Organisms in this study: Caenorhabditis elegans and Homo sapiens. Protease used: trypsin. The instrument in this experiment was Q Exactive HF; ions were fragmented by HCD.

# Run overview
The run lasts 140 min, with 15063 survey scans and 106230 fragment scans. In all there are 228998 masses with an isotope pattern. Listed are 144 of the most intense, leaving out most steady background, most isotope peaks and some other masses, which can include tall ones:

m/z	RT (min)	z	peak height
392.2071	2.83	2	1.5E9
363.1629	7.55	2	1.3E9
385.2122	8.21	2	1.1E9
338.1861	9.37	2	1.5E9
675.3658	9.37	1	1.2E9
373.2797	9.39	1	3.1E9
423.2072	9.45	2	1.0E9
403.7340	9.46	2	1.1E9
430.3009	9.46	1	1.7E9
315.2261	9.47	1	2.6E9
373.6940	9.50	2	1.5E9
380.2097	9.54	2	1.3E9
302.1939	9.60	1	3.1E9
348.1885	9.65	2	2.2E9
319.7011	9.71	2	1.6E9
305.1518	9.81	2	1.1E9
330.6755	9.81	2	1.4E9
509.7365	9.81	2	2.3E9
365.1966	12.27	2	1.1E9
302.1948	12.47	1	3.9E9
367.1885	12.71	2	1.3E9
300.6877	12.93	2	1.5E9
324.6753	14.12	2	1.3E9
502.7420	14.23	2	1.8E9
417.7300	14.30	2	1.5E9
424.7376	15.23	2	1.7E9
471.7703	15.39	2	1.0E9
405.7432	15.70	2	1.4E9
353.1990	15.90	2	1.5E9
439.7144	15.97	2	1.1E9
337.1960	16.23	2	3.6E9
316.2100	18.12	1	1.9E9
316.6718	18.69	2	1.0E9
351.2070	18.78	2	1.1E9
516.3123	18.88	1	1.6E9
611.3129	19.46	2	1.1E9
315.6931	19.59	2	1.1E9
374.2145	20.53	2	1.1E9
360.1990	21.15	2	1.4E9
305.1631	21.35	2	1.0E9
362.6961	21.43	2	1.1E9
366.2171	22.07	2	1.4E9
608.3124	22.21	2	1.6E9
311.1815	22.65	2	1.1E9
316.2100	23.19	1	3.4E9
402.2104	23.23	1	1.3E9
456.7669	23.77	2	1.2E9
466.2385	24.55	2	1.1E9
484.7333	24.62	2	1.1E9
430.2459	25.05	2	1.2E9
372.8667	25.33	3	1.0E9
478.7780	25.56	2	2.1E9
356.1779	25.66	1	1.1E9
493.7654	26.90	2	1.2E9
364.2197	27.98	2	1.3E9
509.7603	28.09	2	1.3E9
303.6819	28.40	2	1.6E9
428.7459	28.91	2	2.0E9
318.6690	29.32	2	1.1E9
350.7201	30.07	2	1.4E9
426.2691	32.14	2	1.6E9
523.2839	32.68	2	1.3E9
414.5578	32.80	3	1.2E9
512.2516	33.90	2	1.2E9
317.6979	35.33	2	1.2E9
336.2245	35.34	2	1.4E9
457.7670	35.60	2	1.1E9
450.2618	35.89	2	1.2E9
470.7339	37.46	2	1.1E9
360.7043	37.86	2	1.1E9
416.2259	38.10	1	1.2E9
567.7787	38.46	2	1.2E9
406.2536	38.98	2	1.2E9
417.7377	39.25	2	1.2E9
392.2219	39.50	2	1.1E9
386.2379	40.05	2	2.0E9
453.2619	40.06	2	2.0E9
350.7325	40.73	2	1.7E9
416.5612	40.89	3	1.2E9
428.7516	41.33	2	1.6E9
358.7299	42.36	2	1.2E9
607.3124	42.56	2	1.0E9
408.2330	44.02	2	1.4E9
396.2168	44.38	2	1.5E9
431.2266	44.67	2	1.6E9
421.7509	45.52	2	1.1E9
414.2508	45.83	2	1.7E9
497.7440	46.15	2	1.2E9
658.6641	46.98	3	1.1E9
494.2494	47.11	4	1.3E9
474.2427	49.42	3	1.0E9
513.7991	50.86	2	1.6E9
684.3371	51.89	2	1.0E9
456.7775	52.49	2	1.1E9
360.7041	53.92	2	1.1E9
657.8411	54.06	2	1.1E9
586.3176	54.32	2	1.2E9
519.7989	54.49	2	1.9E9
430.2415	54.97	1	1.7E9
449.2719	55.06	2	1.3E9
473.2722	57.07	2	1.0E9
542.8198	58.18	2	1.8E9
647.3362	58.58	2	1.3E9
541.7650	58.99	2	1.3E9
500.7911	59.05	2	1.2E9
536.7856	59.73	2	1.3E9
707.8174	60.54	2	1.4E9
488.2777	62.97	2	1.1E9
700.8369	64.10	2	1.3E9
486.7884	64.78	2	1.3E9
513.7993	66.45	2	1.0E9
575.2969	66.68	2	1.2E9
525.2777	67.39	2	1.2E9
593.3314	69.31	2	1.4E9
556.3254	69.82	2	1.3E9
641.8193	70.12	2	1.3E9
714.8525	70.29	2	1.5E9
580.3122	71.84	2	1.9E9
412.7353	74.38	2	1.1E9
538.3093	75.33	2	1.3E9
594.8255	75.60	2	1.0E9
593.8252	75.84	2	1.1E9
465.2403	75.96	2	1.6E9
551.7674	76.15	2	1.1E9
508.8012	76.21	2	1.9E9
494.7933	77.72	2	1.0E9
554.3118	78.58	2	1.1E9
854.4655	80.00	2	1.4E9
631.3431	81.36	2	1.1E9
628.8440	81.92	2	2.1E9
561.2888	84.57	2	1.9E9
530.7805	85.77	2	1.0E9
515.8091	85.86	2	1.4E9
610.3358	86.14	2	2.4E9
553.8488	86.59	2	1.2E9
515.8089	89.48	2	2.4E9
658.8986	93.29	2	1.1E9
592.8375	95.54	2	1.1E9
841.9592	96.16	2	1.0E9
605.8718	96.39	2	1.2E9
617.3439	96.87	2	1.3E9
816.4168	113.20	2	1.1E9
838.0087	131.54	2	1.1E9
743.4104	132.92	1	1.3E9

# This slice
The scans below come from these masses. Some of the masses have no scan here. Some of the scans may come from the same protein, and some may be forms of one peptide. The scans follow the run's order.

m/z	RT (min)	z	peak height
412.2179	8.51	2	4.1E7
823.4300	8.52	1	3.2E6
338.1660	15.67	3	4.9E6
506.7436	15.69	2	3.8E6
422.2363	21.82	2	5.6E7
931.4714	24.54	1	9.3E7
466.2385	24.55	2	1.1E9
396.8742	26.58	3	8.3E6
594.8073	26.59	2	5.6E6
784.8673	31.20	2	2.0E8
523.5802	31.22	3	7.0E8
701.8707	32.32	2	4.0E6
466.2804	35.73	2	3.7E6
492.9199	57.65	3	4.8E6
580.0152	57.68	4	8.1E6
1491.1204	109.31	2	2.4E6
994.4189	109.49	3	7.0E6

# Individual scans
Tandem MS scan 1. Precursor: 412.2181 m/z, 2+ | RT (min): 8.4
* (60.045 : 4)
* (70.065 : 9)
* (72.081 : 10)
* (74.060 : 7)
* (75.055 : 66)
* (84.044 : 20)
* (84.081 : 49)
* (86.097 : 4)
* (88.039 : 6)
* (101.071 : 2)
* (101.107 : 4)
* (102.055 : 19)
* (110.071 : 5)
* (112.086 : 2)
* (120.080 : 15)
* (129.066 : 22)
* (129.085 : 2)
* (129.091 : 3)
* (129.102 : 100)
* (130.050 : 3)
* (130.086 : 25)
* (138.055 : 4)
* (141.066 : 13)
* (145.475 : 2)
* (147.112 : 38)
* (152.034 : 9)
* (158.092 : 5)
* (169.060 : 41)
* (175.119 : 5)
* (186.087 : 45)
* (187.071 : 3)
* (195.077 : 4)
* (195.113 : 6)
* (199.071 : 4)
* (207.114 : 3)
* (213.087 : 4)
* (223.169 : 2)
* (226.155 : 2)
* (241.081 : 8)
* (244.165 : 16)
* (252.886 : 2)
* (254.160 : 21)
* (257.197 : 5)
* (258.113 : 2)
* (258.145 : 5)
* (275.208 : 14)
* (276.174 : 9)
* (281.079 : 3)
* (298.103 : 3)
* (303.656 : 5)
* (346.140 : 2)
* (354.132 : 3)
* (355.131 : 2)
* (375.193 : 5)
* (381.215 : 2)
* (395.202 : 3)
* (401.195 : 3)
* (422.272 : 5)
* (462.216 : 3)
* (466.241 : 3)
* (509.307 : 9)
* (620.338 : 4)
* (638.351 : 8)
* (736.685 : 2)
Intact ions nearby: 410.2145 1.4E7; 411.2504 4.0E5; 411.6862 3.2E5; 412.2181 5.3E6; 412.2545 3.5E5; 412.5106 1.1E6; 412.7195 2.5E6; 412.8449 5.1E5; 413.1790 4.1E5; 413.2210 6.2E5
Fragment matches: {"147.11": "y1+", "275.21": "y2+", "422.27": "y3+", "509.31": "y4+", "638.35": "y5+", "186.09": "b2+", "129.10": "y1-H2O+", "130.09": "y1-NH3+", "257.20": "y2-H2O+", "620.34": "y5-H2O+", "375.19": "y6-NH3++", "169.06": "b2-NH3+", "298.10": "b3-NH3+", "158.09": "a2+", "60.05": "imm(S)", "84.04": "imm(E-H2O)", "84.08": "imm(K-NH3)", "101.07": "imm(Q)", "101.11": "imm(K)", "102.06": "imm(E)", "120.08": "imm(F)"}
Shortlist:
1. GQESFKK | very strong

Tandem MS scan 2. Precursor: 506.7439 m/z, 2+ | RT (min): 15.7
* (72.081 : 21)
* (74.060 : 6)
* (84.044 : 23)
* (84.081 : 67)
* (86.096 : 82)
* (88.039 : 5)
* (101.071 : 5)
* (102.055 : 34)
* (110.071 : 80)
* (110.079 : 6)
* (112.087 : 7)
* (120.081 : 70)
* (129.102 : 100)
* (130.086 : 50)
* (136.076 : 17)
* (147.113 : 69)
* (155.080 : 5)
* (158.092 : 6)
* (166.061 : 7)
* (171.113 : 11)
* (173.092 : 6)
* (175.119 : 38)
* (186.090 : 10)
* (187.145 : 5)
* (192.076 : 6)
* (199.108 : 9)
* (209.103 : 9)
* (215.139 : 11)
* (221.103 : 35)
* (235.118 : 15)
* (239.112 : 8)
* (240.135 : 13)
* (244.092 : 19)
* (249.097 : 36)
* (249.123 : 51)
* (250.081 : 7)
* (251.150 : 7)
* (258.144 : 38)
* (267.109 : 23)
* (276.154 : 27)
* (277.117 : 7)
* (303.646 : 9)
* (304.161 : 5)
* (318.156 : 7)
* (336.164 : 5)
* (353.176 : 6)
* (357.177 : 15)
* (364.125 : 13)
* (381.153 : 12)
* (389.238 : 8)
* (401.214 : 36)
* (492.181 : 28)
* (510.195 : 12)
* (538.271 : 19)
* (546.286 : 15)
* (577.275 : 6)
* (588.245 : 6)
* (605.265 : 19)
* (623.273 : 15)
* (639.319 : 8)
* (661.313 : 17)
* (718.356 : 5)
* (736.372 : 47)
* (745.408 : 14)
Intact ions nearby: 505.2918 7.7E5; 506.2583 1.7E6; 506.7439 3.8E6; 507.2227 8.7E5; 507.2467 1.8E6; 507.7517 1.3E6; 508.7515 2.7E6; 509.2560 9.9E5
Fragment matches: {"175.12": "y1+", "304.16": "y2+", "401.21": "y3+", "538.27": "y4+", "639.32": "y5+", "736.37": "y6+", "277.12": "b2+", "158.09": "y1-NH3+", "718.36": "y6-H2O+", "249.12": "a2+", "318.16": "internal PTH-H2O", "336.16": "internal PTH", "74.06": "imm(T)", "84.04": "imm(E-H2O)", "102.06": "imm(E)", "110.07": "imm(H)", "112.09": "imm(R-NH3)", "120.08": "imm(F)"}
Shortlist:
1. FEPTHPER | very strong

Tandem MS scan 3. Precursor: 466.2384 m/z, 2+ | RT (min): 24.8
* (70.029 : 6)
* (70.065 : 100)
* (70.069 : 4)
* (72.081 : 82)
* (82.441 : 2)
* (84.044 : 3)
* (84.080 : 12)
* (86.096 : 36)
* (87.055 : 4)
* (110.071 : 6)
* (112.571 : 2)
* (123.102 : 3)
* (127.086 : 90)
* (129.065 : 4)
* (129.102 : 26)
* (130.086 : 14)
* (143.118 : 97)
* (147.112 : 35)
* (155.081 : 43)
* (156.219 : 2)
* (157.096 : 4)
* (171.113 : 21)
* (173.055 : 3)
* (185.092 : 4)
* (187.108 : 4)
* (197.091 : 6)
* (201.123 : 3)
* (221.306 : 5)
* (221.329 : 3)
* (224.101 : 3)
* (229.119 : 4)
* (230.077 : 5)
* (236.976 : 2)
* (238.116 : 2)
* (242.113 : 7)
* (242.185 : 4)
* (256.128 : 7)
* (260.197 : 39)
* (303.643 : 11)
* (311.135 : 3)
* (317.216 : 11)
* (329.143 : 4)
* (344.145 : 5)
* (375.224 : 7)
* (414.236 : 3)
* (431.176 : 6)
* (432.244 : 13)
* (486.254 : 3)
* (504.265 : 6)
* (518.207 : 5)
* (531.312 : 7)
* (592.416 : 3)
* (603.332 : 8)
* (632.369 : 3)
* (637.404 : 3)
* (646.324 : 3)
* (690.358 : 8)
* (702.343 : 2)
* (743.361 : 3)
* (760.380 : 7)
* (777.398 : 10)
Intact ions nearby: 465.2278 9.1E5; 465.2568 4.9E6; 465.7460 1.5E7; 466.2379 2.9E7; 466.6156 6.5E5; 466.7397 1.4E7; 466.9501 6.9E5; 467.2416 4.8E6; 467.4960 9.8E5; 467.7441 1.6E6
Fragment matches: {"147.11": "y1+", "260.20": "y2+", "375.22": "y3+", "504.27": "y4+", "603.33": "y5+", "690.36": "y6+", "777.40": "y7+", "155.08": "b2+", "242.11": "b3+", "329.14": "b4+", "129.10": "y1-H2O+", "130.09": "y1-NH3+", "242.19": "y2-H2O+", "486.25": "y4-H2O+", "224.10": "b3-H2O+", "311.14": "b4-H2O+", "127.09": "a2+", "157.10": "internal PS-CO", "185.09": "internal PS", "187.11": "internal SV", "201.12": "internal VE-CO", "229.12": "internal VE", "344.15": "internal VED", "431.18": "internal SVED", "70.07": "imm(P)", "72.08": "imm(V)", "84.04": "imm(E-H2O)", "84.08": "imm(K-NH3)", "86.10": "imm(L/I)"}
Shortlist:
1. GPSSVEDIK | very strong

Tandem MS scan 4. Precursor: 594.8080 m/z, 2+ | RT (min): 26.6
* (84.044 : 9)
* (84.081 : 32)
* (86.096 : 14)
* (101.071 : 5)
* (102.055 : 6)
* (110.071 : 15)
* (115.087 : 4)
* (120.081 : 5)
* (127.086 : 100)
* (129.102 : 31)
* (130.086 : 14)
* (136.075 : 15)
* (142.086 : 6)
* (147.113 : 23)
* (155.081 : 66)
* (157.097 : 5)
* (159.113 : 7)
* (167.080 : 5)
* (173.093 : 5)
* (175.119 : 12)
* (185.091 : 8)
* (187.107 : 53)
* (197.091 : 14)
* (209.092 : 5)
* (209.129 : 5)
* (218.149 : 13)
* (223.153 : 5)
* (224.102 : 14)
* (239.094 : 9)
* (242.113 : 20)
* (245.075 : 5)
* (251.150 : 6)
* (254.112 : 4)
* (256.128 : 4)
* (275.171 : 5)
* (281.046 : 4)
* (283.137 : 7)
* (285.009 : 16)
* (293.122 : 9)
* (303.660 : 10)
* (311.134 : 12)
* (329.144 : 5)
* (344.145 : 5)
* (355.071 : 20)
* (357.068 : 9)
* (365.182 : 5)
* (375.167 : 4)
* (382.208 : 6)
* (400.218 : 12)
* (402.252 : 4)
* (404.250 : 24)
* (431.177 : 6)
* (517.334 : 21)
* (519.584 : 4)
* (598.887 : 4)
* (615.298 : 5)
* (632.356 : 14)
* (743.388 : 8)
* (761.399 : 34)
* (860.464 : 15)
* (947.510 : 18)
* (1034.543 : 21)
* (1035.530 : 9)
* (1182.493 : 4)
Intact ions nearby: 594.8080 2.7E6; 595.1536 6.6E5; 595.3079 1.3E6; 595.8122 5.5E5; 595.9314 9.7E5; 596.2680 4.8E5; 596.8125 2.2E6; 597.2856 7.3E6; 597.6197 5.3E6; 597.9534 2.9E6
Relative to scan 3, this peptide measures about 257.14 Da heavier. The peaks in common include scan 3's b2+, b3+, b4+ and y1+. Shifted by that mass: scan 3's y2+ to 517.33 (y4+ here), y3+ to 632.36 (y5+ here), y4+ to 761.40 (y6+ here), y5+ to 860.46 (y7+ here), y6+ to 947.51 (y8+ here).
Fragment matches: {"147.11": "y1+", "218.15": "y2+", "404.25": "y3+", "517.33": "y4+", "632.36": "y5+", "761.40": "y6+", "860.46": "y7+", "947.51": "y8+", "1034.54": "y9+", "155.08": "b2+", "242.11": "b3+", "329.14": "b4+", "129.10": "y1-H2O+", "130.09": "y1-NH3+", "743.39": "y6-H2O+", "224.10": "b3-H2O+", "311.13": "b4-H2O+", "127.09": "a2+", "157.10": "internal PS-CO", "159.11": "internal SV-CO", "167.08": "internal PS-H2O", "185.09": "internal PS", "187.11": "internal SV", "245.08": "internal ED", "344.15": "internal VED", "431.18": "internal SVED", "84.04": "imm(E-H2O)", "84.08": "imm(K-NH3)", "86.10": "imm(L/I)", "102.06": "imm(E)"}
Shortlist:
1. GPSSVEDIK(cm)AK | moderate

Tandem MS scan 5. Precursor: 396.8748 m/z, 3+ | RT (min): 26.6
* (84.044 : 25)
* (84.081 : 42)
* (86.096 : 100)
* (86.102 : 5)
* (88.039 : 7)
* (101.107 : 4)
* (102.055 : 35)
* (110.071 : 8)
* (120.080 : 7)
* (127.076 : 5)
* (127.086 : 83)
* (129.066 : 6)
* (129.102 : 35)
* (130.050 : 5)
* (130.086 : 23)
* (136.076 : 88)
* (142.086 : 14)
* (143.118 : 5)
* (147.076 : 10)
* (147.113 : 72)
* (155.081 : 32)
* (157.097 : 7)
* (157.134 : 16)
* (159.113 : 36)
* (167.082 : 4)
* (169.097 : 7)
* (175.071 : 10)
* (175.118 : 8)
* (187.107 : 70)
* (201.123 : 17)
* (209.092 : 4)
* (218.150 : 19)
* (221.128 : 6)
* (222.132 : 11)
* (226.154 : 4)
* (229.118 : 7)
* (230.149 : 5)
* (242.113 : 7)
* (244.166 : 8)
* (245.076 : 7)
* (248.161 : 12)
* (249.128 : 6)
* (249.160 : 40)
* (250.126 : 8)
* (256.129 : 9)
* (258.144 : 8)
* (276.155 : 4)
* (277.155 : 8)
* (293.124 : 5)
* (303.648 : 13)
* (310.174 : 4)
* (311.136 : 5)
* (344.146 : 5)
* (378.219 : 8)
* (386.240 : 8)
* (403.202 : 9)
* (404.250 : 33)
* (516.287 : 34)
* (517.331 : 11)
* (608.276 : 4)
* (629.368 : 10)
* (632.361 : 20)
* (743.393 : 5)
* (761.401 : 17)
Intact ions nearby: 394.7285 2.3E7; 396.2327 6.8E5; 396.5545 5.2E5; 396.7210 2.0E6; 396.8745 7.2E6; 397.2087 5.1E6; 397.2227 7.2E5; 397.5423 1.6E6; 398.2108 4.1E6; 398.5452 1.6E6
Against scan 3, this peptide measures about 257.14 Da heavier. Recurring here: scan 3's b2+, b3+ and y1+. Shifted by that mass: that scan's y2+ to 517.33 (y4+ here), y3+ to 632.36 (y5+ here), y4+ to 761.40 (y6+ here).
Fragment matches: {"147.11": "y1+", "218.15": "y2+", "404.25": "y3+", "517.33": "y4+", "632.36": "y5+", "761.40": "y6+", "155.08": "b2+", "242.11": "b3+", "129.10": "y1-H2O+", "130.09": "y1-NH3+", "201.12": "y2-NH3+", "386.24": "y3-H2O+", "743.39": "y6-H2O+", "311.14": "b4-H2O+", "127.09": "a2+", "344.15": "internal VED", "84.04": "imm(E-H2O)", "84.08": "imm(K-NH3)", "86.10": "imm(L/I)", "88.04": "imm(D)", "101.11": "imm(K)", "102.06": "imm(E)"}
Shortlist:
1. GPSSVEDIK(cm)AK | moderate

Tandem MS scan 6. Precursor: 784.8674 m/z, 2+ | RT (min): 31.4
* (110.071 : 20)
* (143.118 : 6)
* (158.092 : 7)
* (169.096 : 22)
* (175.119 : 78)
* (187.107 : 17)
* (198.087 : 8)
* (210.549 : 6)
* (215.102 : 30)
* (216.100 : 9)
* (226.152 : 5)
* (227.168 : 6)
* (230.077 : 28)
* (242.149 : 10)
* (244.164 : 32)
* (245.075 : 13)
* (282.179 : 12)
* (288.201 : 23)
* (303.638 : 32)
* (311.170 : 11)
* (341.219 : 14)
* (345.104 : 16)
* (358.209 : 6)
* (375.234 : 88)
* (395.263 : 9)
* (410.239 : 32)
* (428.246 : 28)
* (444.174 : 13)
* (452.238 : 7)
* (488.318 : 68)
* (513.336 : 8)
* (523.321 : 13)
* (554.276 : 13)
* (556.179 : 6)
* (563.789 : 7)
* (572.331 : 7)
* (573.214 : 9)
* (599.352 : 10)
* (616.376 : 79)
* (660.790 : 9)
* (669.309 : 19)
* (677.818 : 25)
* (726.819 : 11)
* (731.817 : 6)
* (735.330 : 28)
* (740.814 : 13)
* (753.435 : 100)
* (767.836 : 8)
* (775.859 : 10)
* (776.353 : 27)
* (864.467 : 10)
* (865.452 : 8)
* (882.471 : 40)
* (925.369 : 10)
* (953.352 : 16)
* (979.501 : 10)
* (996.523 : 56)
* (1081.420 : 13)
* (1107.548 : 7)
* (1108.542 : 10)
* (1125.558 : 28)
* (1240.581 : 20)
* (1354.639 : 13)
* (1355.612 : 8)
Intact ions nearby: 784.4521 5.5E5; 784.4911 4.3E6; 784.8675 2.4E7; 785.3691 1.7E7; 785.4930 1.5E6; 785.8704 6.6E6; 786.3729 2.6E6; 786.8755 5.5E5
Fragment matches: {"175.12": "y1+", "288.20": "y2+", "375.23": "y3+", "488.32": "y4+", "616.38": "y5+", "753.44": "y6+", "882.47": "y7+", "996.52": "y8+", "1125.56": "y9+", "1240.58": "y10+", "1354.64": "y11+", "677.82": "y11++", "735.33": "y12++", "215.10": "b2+", "444.17": "b4+", "573.21": "b5+", "953.35": "b8+", "1081.42": "b9+", "158.09": "y1-NH3+", "358.21": "y3-NH3+", "599.35": "y5-NH3+", "864.47": "y7-H2O+", "865.45": "y7-NH3+", "979.50": "y8-NH3+", "1107.55": "y9-H2O+", "1108.54": "y9-NH3+", "554.28": "y9-H2O++", "669.31": "y11-NH3++", "726.82": "y12-NH3++", "556.18": "b5-NH3+", "187.11": "a2+", "775.86": "precursor-H2O++", "776.35": "precursor-NH3++", "230.08": "internal DN", "242.15": "internal QL", "245.08": "internal DE", "345.10": "internal DND", "110.07": "imm(H)"}
Shortlist:
1. VDNDENEHQLSLR | very strong

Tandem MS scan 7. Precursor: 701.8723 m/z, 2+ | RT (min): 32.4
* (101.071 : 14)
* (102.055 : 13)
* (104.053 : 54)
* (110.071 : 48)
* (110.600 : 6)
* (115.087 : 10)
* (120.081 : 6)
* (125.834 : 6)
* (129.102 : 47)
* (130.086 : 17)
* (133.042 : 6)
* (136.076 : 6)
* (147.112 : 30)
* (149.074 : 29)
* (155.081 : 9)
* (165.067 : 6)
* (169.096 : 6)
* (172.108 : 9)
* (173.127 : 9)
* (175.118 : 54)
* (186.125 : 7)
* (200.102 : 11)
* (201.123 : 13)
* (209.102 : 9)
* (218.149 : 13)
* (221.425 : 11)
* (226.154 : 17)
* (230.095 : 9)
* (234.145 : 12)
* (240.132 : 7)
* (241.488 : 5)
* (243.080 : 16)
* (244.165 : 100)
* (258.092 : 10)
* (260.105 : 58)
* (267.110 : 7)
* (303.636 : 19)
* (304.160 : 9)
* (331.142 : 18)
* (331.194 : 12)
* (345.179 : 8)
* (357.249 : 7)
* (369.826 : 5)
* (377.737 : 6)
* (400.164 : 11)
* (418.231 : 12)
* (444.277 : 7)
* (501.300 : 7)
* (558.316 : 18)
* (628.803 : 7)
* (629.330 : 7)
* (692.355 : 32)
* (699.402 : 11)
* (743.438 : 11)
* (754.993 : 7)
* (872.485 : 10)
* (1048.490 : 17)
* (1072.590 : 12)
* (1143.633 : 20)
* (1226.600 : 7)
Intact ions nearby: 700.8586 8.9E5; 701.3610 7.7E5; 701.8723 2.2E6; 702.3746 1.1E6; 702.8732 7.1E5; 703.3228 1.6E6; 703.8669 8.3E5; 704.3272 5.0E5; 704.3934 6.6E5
Fragment matches: {"147.11": "y1+", "244.17": "y2+", "357.25": "y3+", "444.28": "y4+", "501.30": "y5+", "558.32": "y6+", "743.44": "y7+", "872.49": "y8+", "1072.59": "y10+", "1143.63": "y11+", "260.11": "b2+", "331.14": "b3+", "129.10": "y1-H2O+", "130.09": "y1-NH3+", "226.15": "y2-H2O+", "243.08": "b2-NH3+", "400.16": "b4-H2O+", "172.11": "internal QA-CO", "173.13": "internal SI-CO", "200.10": "internal QA", "201.12": "internal SI", "101.07": "imm(Q)", "102.06": "imm(E)", "104.05": "imm(M)"}
Shortlist:
1. MQASIEK(cam)GGSLPK | moderate

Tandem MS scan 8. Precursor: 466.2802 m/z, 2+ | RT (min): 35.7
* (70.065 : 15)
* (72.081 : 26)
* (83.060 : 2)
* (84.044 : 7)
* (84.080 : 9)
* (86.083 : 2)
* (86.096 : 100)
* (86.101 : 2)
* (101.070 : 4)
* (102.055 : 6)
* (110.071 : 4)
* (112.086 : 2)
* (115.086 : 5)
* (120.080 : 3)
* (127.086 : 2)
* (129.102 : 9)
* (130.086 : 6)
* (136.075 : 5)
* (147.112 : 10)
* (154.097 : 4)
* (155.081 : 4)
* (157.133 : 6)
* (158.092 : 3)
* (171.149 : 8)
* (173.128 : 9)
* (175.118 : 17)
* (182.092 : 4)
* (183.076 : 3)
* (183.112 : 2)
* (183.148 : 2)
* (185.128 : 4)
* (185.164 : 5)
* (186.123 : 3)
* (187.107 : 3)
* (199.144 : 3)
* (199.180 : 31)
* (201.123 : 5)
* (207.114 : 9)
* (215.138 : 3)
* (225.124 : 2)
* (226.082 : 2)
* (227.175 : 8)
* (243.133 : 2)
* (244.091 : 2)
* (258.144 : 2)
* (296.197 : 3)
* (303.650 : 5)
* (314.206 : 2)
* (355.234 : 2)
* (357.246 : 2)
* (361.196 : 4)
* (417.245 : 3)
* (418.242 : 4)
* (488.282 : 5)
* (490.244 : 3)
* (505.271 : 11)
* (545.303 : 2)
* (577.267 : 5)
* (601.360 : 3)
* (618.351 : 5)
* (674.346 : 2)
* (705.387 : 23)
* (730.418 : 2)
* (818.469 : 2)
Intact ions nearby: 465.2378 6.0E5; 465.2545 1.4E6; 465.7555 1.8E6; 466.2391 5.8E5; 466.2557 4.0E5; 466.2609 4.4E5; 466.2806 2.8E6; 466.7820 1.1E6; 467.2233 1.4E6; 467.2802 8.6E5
Fragment matches: {"175.12": "y1+", "418.24": "y3+", "505.27": "y4+", "618.35": "y5+", "705.39": "y6+", "818.47": "y7+", "227.18": "b2+", "314.21": "b3+", "158.09": "y1-NH3+", "296.20": "b3-H2O+", "199.18": "a2+", "173.13": "internal LS-CO", "183.11": "internal LS-H2O", "201.12": "internal LS", "258.14": "internal ISG", "86.10": "imm(L/I)", "112.09": "imm(R-NH3)"}
Shortlist:
1. LLSISGK(cm)R | moderate

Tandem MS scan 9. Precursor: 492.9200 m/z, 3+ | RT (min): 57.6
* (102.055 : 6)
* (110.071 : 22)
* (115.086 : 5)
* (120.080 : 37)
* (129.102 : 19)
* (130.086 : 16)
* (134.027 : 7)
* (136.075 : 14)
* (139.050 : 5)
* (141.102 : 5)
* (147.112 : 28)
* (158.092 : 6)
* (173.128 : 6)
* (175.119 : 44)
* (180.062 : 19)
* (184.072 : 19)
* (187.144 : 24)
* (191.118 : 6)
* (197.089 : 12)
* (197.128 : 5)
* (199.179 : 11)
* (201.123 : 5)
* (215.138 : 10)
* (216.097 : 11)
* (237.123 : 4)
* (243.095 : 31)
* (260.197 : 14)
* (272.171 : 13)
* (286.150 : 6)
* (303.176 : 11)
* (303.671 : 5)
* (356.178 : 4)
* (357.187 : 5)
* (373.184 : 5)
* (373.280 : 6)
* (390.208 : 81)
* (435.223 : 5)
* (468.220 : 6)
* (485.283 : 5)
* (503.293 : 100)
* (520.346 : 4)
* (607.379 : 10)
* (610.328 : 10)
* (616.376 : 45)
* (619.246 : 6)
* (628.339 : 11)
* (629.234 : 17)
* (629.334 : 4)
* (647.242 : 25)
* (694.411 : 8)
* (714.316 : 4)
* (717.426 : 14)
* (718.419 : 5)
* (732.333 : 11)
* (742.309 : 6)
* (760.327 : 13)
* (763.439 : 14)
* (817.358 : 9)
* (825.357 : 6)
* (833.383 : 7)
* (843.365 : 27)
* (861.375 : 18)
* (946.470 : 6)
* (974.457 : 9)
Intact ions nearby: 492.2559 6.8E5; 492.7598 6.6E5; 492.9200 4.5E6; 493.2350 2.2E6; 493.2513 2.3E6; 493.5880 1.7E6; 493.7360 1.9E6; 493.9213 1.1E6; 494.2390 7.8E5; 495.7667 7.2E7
Fragment matches: no assignments
Shortlist: no peptide assigned

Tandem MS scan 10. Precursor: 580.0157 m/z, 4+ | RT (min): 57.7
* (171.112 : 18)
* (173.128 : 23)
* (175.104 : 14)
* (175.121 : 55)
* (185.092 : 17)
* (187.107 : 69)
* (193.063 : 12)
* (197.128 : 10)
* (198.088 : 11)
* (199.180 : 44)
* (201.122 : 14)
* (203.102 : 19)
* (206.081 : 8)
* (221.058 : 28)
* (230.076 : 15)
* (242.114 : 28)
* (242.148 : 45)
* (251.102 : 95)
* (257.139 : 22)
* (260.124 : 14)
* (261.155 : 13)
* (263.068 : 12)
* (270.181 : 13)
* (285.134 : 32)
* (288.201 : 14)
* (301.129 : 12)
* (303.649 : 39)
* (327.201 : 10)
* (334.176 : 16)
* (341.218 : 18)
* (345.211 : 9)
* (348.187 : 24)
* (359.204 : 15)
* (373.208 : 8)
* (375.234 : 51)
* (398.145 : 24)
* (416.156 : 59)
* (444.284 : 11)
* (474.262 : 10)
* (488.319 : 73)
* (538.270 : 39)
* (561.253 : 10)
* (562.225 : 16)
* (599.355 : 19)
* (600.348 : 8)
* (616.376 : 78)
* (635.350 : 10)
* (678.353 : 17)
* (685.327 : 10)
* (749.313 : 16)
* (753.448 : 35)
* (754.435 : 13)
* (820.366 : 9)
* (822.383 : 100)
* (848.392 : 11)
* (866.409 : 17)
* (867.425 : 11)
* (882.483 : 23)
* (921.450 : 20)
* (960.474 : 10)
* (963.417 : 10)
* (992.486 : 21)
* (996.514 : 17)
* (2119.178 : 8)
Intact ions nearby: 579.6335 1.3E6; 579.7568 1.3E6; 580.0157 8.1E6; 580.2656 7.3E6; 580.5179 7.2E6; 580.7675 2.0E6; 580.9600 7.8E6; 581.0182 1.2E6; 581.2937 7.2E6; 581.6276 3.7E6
Relative to scan 6, the neutral mass is about 748.31 Da heavier. Recurring here: that scan's y1+, y2+, y3+, y4+, y5+, y6+, y7+ and y8+. Shifted by that mass: scan 6's b2+ to 963.42 (b7+ here).
Fragment matches: {"175.12": "y1+", "288.20": "y2+", "375.23": "y3+", "488.32": "y4+", "616.38": "y5+", "753.45": "y6+", "882.48": "y7+", "996.51": "y8+", "416.16": "b3+", "749.31": "b5+", "848.39": "b6+", "963.42": "b7+", "599.36": "y5-NH3+", "398.15": "b3-H2O+", "251.10": "a2+"}
Shortlist:
1. DYHFK(cm)VDNDENEHQLSLR | moderate

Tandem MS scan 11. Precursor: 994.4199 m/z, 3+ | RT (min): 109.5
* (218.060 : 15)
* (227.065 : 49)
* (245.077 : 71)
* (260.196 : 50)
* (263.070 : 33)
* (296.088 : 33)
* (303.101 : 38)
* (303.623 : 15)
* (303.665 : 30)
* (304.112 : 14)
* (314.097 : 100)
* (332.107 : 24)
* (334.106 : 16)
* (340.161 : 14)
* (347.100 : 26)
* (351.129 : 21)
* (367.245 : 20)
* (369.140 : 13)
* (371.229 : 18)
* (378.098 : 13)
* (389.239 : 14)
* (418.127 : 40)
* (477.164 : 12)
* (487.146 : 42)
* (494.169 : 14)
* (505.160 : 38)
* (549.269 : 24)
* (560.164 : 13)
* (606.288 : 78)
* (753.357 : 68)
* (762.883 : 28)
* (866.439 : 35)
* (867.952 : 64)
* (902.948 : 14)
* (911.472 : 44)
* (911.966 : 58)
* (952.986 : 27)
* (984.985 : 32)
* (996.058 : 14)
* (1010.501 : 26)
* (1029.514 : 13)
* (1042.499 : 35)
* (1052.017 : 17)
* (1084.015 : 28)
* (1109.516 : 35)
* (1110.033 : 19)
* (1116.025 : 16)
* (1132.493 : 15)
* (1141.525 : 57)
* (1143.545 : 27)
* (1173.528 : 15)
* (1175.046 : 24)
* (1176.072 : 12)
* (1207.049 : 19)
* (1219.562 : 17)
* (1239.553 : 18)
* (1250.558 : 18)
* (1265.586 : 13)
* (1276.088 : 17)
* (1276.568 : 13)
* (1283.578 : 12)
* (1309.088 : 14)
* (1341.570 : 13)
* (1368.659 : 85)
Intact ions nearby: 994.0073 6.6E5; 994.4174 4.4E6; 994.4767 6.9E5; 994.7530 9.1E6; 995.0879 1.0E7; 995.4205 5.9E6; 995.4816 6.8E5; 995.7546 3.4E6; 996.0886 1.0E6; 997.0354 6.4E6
Fragment matches: {"260.20": "y2+", "389.24": "y3+", "549.27": "y4+", "606.29": "y5+", "753.36": "y6+", "866.44": "y7+", "1029.51": "y8+", "1143.55": "y9+", "1368.66": "y11+", "762.88": "y12++", "867.95": "y14++", "911.47": "y15++", "984.99": "y16++", "1042.50": "y17++", "1116.03": "y18++", "1173.53": "y19++", "303.10": "b2+", "418.13": "b3+", "505.16": "b4+", "371.23": "y3-H2O+", "902.95": "y15-NH3++", "952.99": "y16-CH4SO++", "1010.50": "y17-CH4SO++", "1084.02": "y18-CH4SO++", "1141.53": "y19-CH4SO++", "487.15": "b4-H2O+", "477.16": "a4+", "218.06": "internal GC(cam)", "227.07": "internal ED-H2O", "245.08": "internal ED", "263.07": "internal DM(ox)", "314.10": "internal EDS-H2O", "332.11": "internal EDS", "334.11": "internal DSM", "340.16": "internal PQN", "347.10": "internal GC(cam)E", "367.25": "internal PLR", "378.10": "internal DM(ox)D", "494.17": "internal FGC(cam)E", "911.97": "y15++ 13C"}
Shortlist:
1. (ac)-MEDSMDM(ox)DM(ox)SPLRPQNYLFGC(cam)ELK | very strong

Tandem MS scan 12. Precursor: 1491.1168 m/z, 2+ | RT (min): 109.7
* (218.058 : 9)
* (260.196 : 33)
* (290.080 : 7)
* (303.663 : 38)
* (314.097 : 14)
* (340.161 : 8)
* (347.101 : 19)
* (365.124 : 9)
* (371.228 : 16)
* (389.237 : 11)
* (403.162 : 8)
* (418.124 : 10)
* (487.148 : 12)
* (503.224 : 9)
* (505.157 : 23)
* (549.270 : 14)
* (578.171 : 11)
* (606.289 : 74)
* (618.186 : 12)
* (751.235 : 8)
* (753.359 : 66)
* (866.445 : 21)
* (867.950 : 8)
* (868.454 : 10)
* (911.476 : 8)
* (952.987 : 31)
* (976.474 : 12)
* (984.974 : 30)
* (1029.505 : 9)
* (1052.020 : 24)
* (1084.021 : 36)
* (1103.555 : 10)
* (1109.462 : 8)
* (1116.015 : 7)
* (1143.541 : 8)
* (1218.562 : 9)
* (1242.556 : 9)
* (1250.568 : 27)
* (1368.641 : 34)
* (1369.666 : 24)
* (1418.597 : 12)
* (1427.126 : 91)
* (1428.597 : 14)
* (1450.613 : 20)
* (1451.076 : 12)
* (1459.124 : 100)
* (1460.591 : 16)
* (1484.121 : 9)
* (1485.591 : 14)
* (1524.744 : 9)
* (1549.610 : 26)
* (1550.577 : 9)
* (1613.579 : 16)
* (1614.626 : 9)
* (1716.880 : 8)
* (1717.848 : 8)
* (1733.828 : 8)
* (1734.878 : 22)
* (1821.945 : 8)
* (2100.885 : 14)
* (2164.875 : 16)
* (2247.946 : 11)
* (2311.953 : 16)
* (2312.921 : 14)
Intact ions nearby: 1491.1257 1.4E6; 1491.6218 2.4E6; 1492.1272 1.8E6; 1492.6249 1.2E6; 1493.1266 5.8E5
The same neutral mass as scan 11, at another charge and at about the same time. Recurring here: scan 11's y7+, y8+, y9+, y11+, y14++, y15++, y16++ and y18++.
Fragment matches: {"260.20": "y2+", "389.24": "y3+", "549.27": "y4+", "606.29": "y5+", "753.36": "y6+", "866.45": "y7+", "1029.51": "y8+", "1143.54": "y9+", "1368.64": "y11+", "1524.74": "y12+", "1734.88": "y14+", "867.95": "y14++", "1821.95": "y15+", "911.48": "y15++", "984.97": "y16++", "1116.02": "y18++", "418.12": "b3+", "505.16": "b4+", "751.24": "b6+", "1613.58": "b13+", "371.23": "y3-H2O+", "1716.88": "y14-H2O+", "1717.85": "y14-NH3+", "952.99": "y16-CH4SO++", "976.47": "y16-NH3++", "1084.02": "y18-CH4SO++", "487.15": "b4-H2O+", "618.19": "b5-H2O+", "2311.95": "b19-CH4SO+", "1459.12": "precursor-CH4SO++", "218.06": "internal GC(cam)", "290.08": "internal C(cam)E", "340.16": "internal PQN", "347.10": "internal GC(cam)E", "365.12": "internal FGC(cam)", "403.16": "internal C(cam)EL", "503.22": "internal PQNY", "868.45": "y14++ 13C"}
Shortlist:
1. (ac)-MEDSMDM(ox)DM(ox)SPLRPQNYLFGC(cam)ELK | strong

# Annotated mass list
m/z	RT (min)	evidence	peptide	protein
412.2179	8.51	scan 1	GQESFKK	NPM1
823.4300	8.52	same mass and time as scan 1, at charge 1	GQESFKK	NPM1
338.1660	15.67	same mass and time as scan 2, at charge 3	FEPTHPER	SLC4A7
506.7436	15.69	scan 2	FEPTHPER	SLC4A7
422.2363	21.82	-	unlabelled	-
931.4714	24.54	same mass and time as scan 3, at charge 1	GPSSVEDIK	NPM1
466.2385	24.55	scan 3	GPSSVEDIK	NPM1
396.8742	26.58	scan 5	GPSSVEDIK(cm)AK (uncertain)	NPM1, if the peptide is right
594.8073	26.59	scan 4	GPSSVEDIK(cm)AK (uncertain)	NPM1, if the peptide is right
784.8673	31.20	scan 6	VDNDENEHQLSLR	NPM1
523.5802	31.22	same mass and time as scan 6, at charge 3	VDNDENEHQLSLR	NPM1
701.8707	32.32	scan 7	MQASIEK(cam)GGSLPK (uncertain)	NPM1, if the peptide is right
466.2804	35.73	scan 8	LLSISGK(cm)R (uncertain)	NPM1, if the peptide is right
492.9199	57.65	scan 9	unlabelled	-
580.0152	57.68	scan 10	DYHFK(cm)VDNDENEHQLSLR (uncertain)	NPM1, if the peptide is right
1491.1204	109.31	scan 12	(ac)-MEDSMDM(ox)DM(ox)SPLRPQNYLFGC(cam)ELK	NPM1
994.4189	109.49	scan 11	(ac)-MEDSMDM(ox)DM(ox)SPLRPQNYLFGC(cam)ELK	NPM1

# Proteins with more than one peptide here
- Scans 1, 3, 6, 11 and 12: 4 peptides of Nucleophosmin (NPM1, P06748, Homo sapiens). These scans cover residues 1-24, 33-45, 224-230 and 240-248 of its 294 residues. Scans 4, 5, 7, 8 and 10 may belong here too.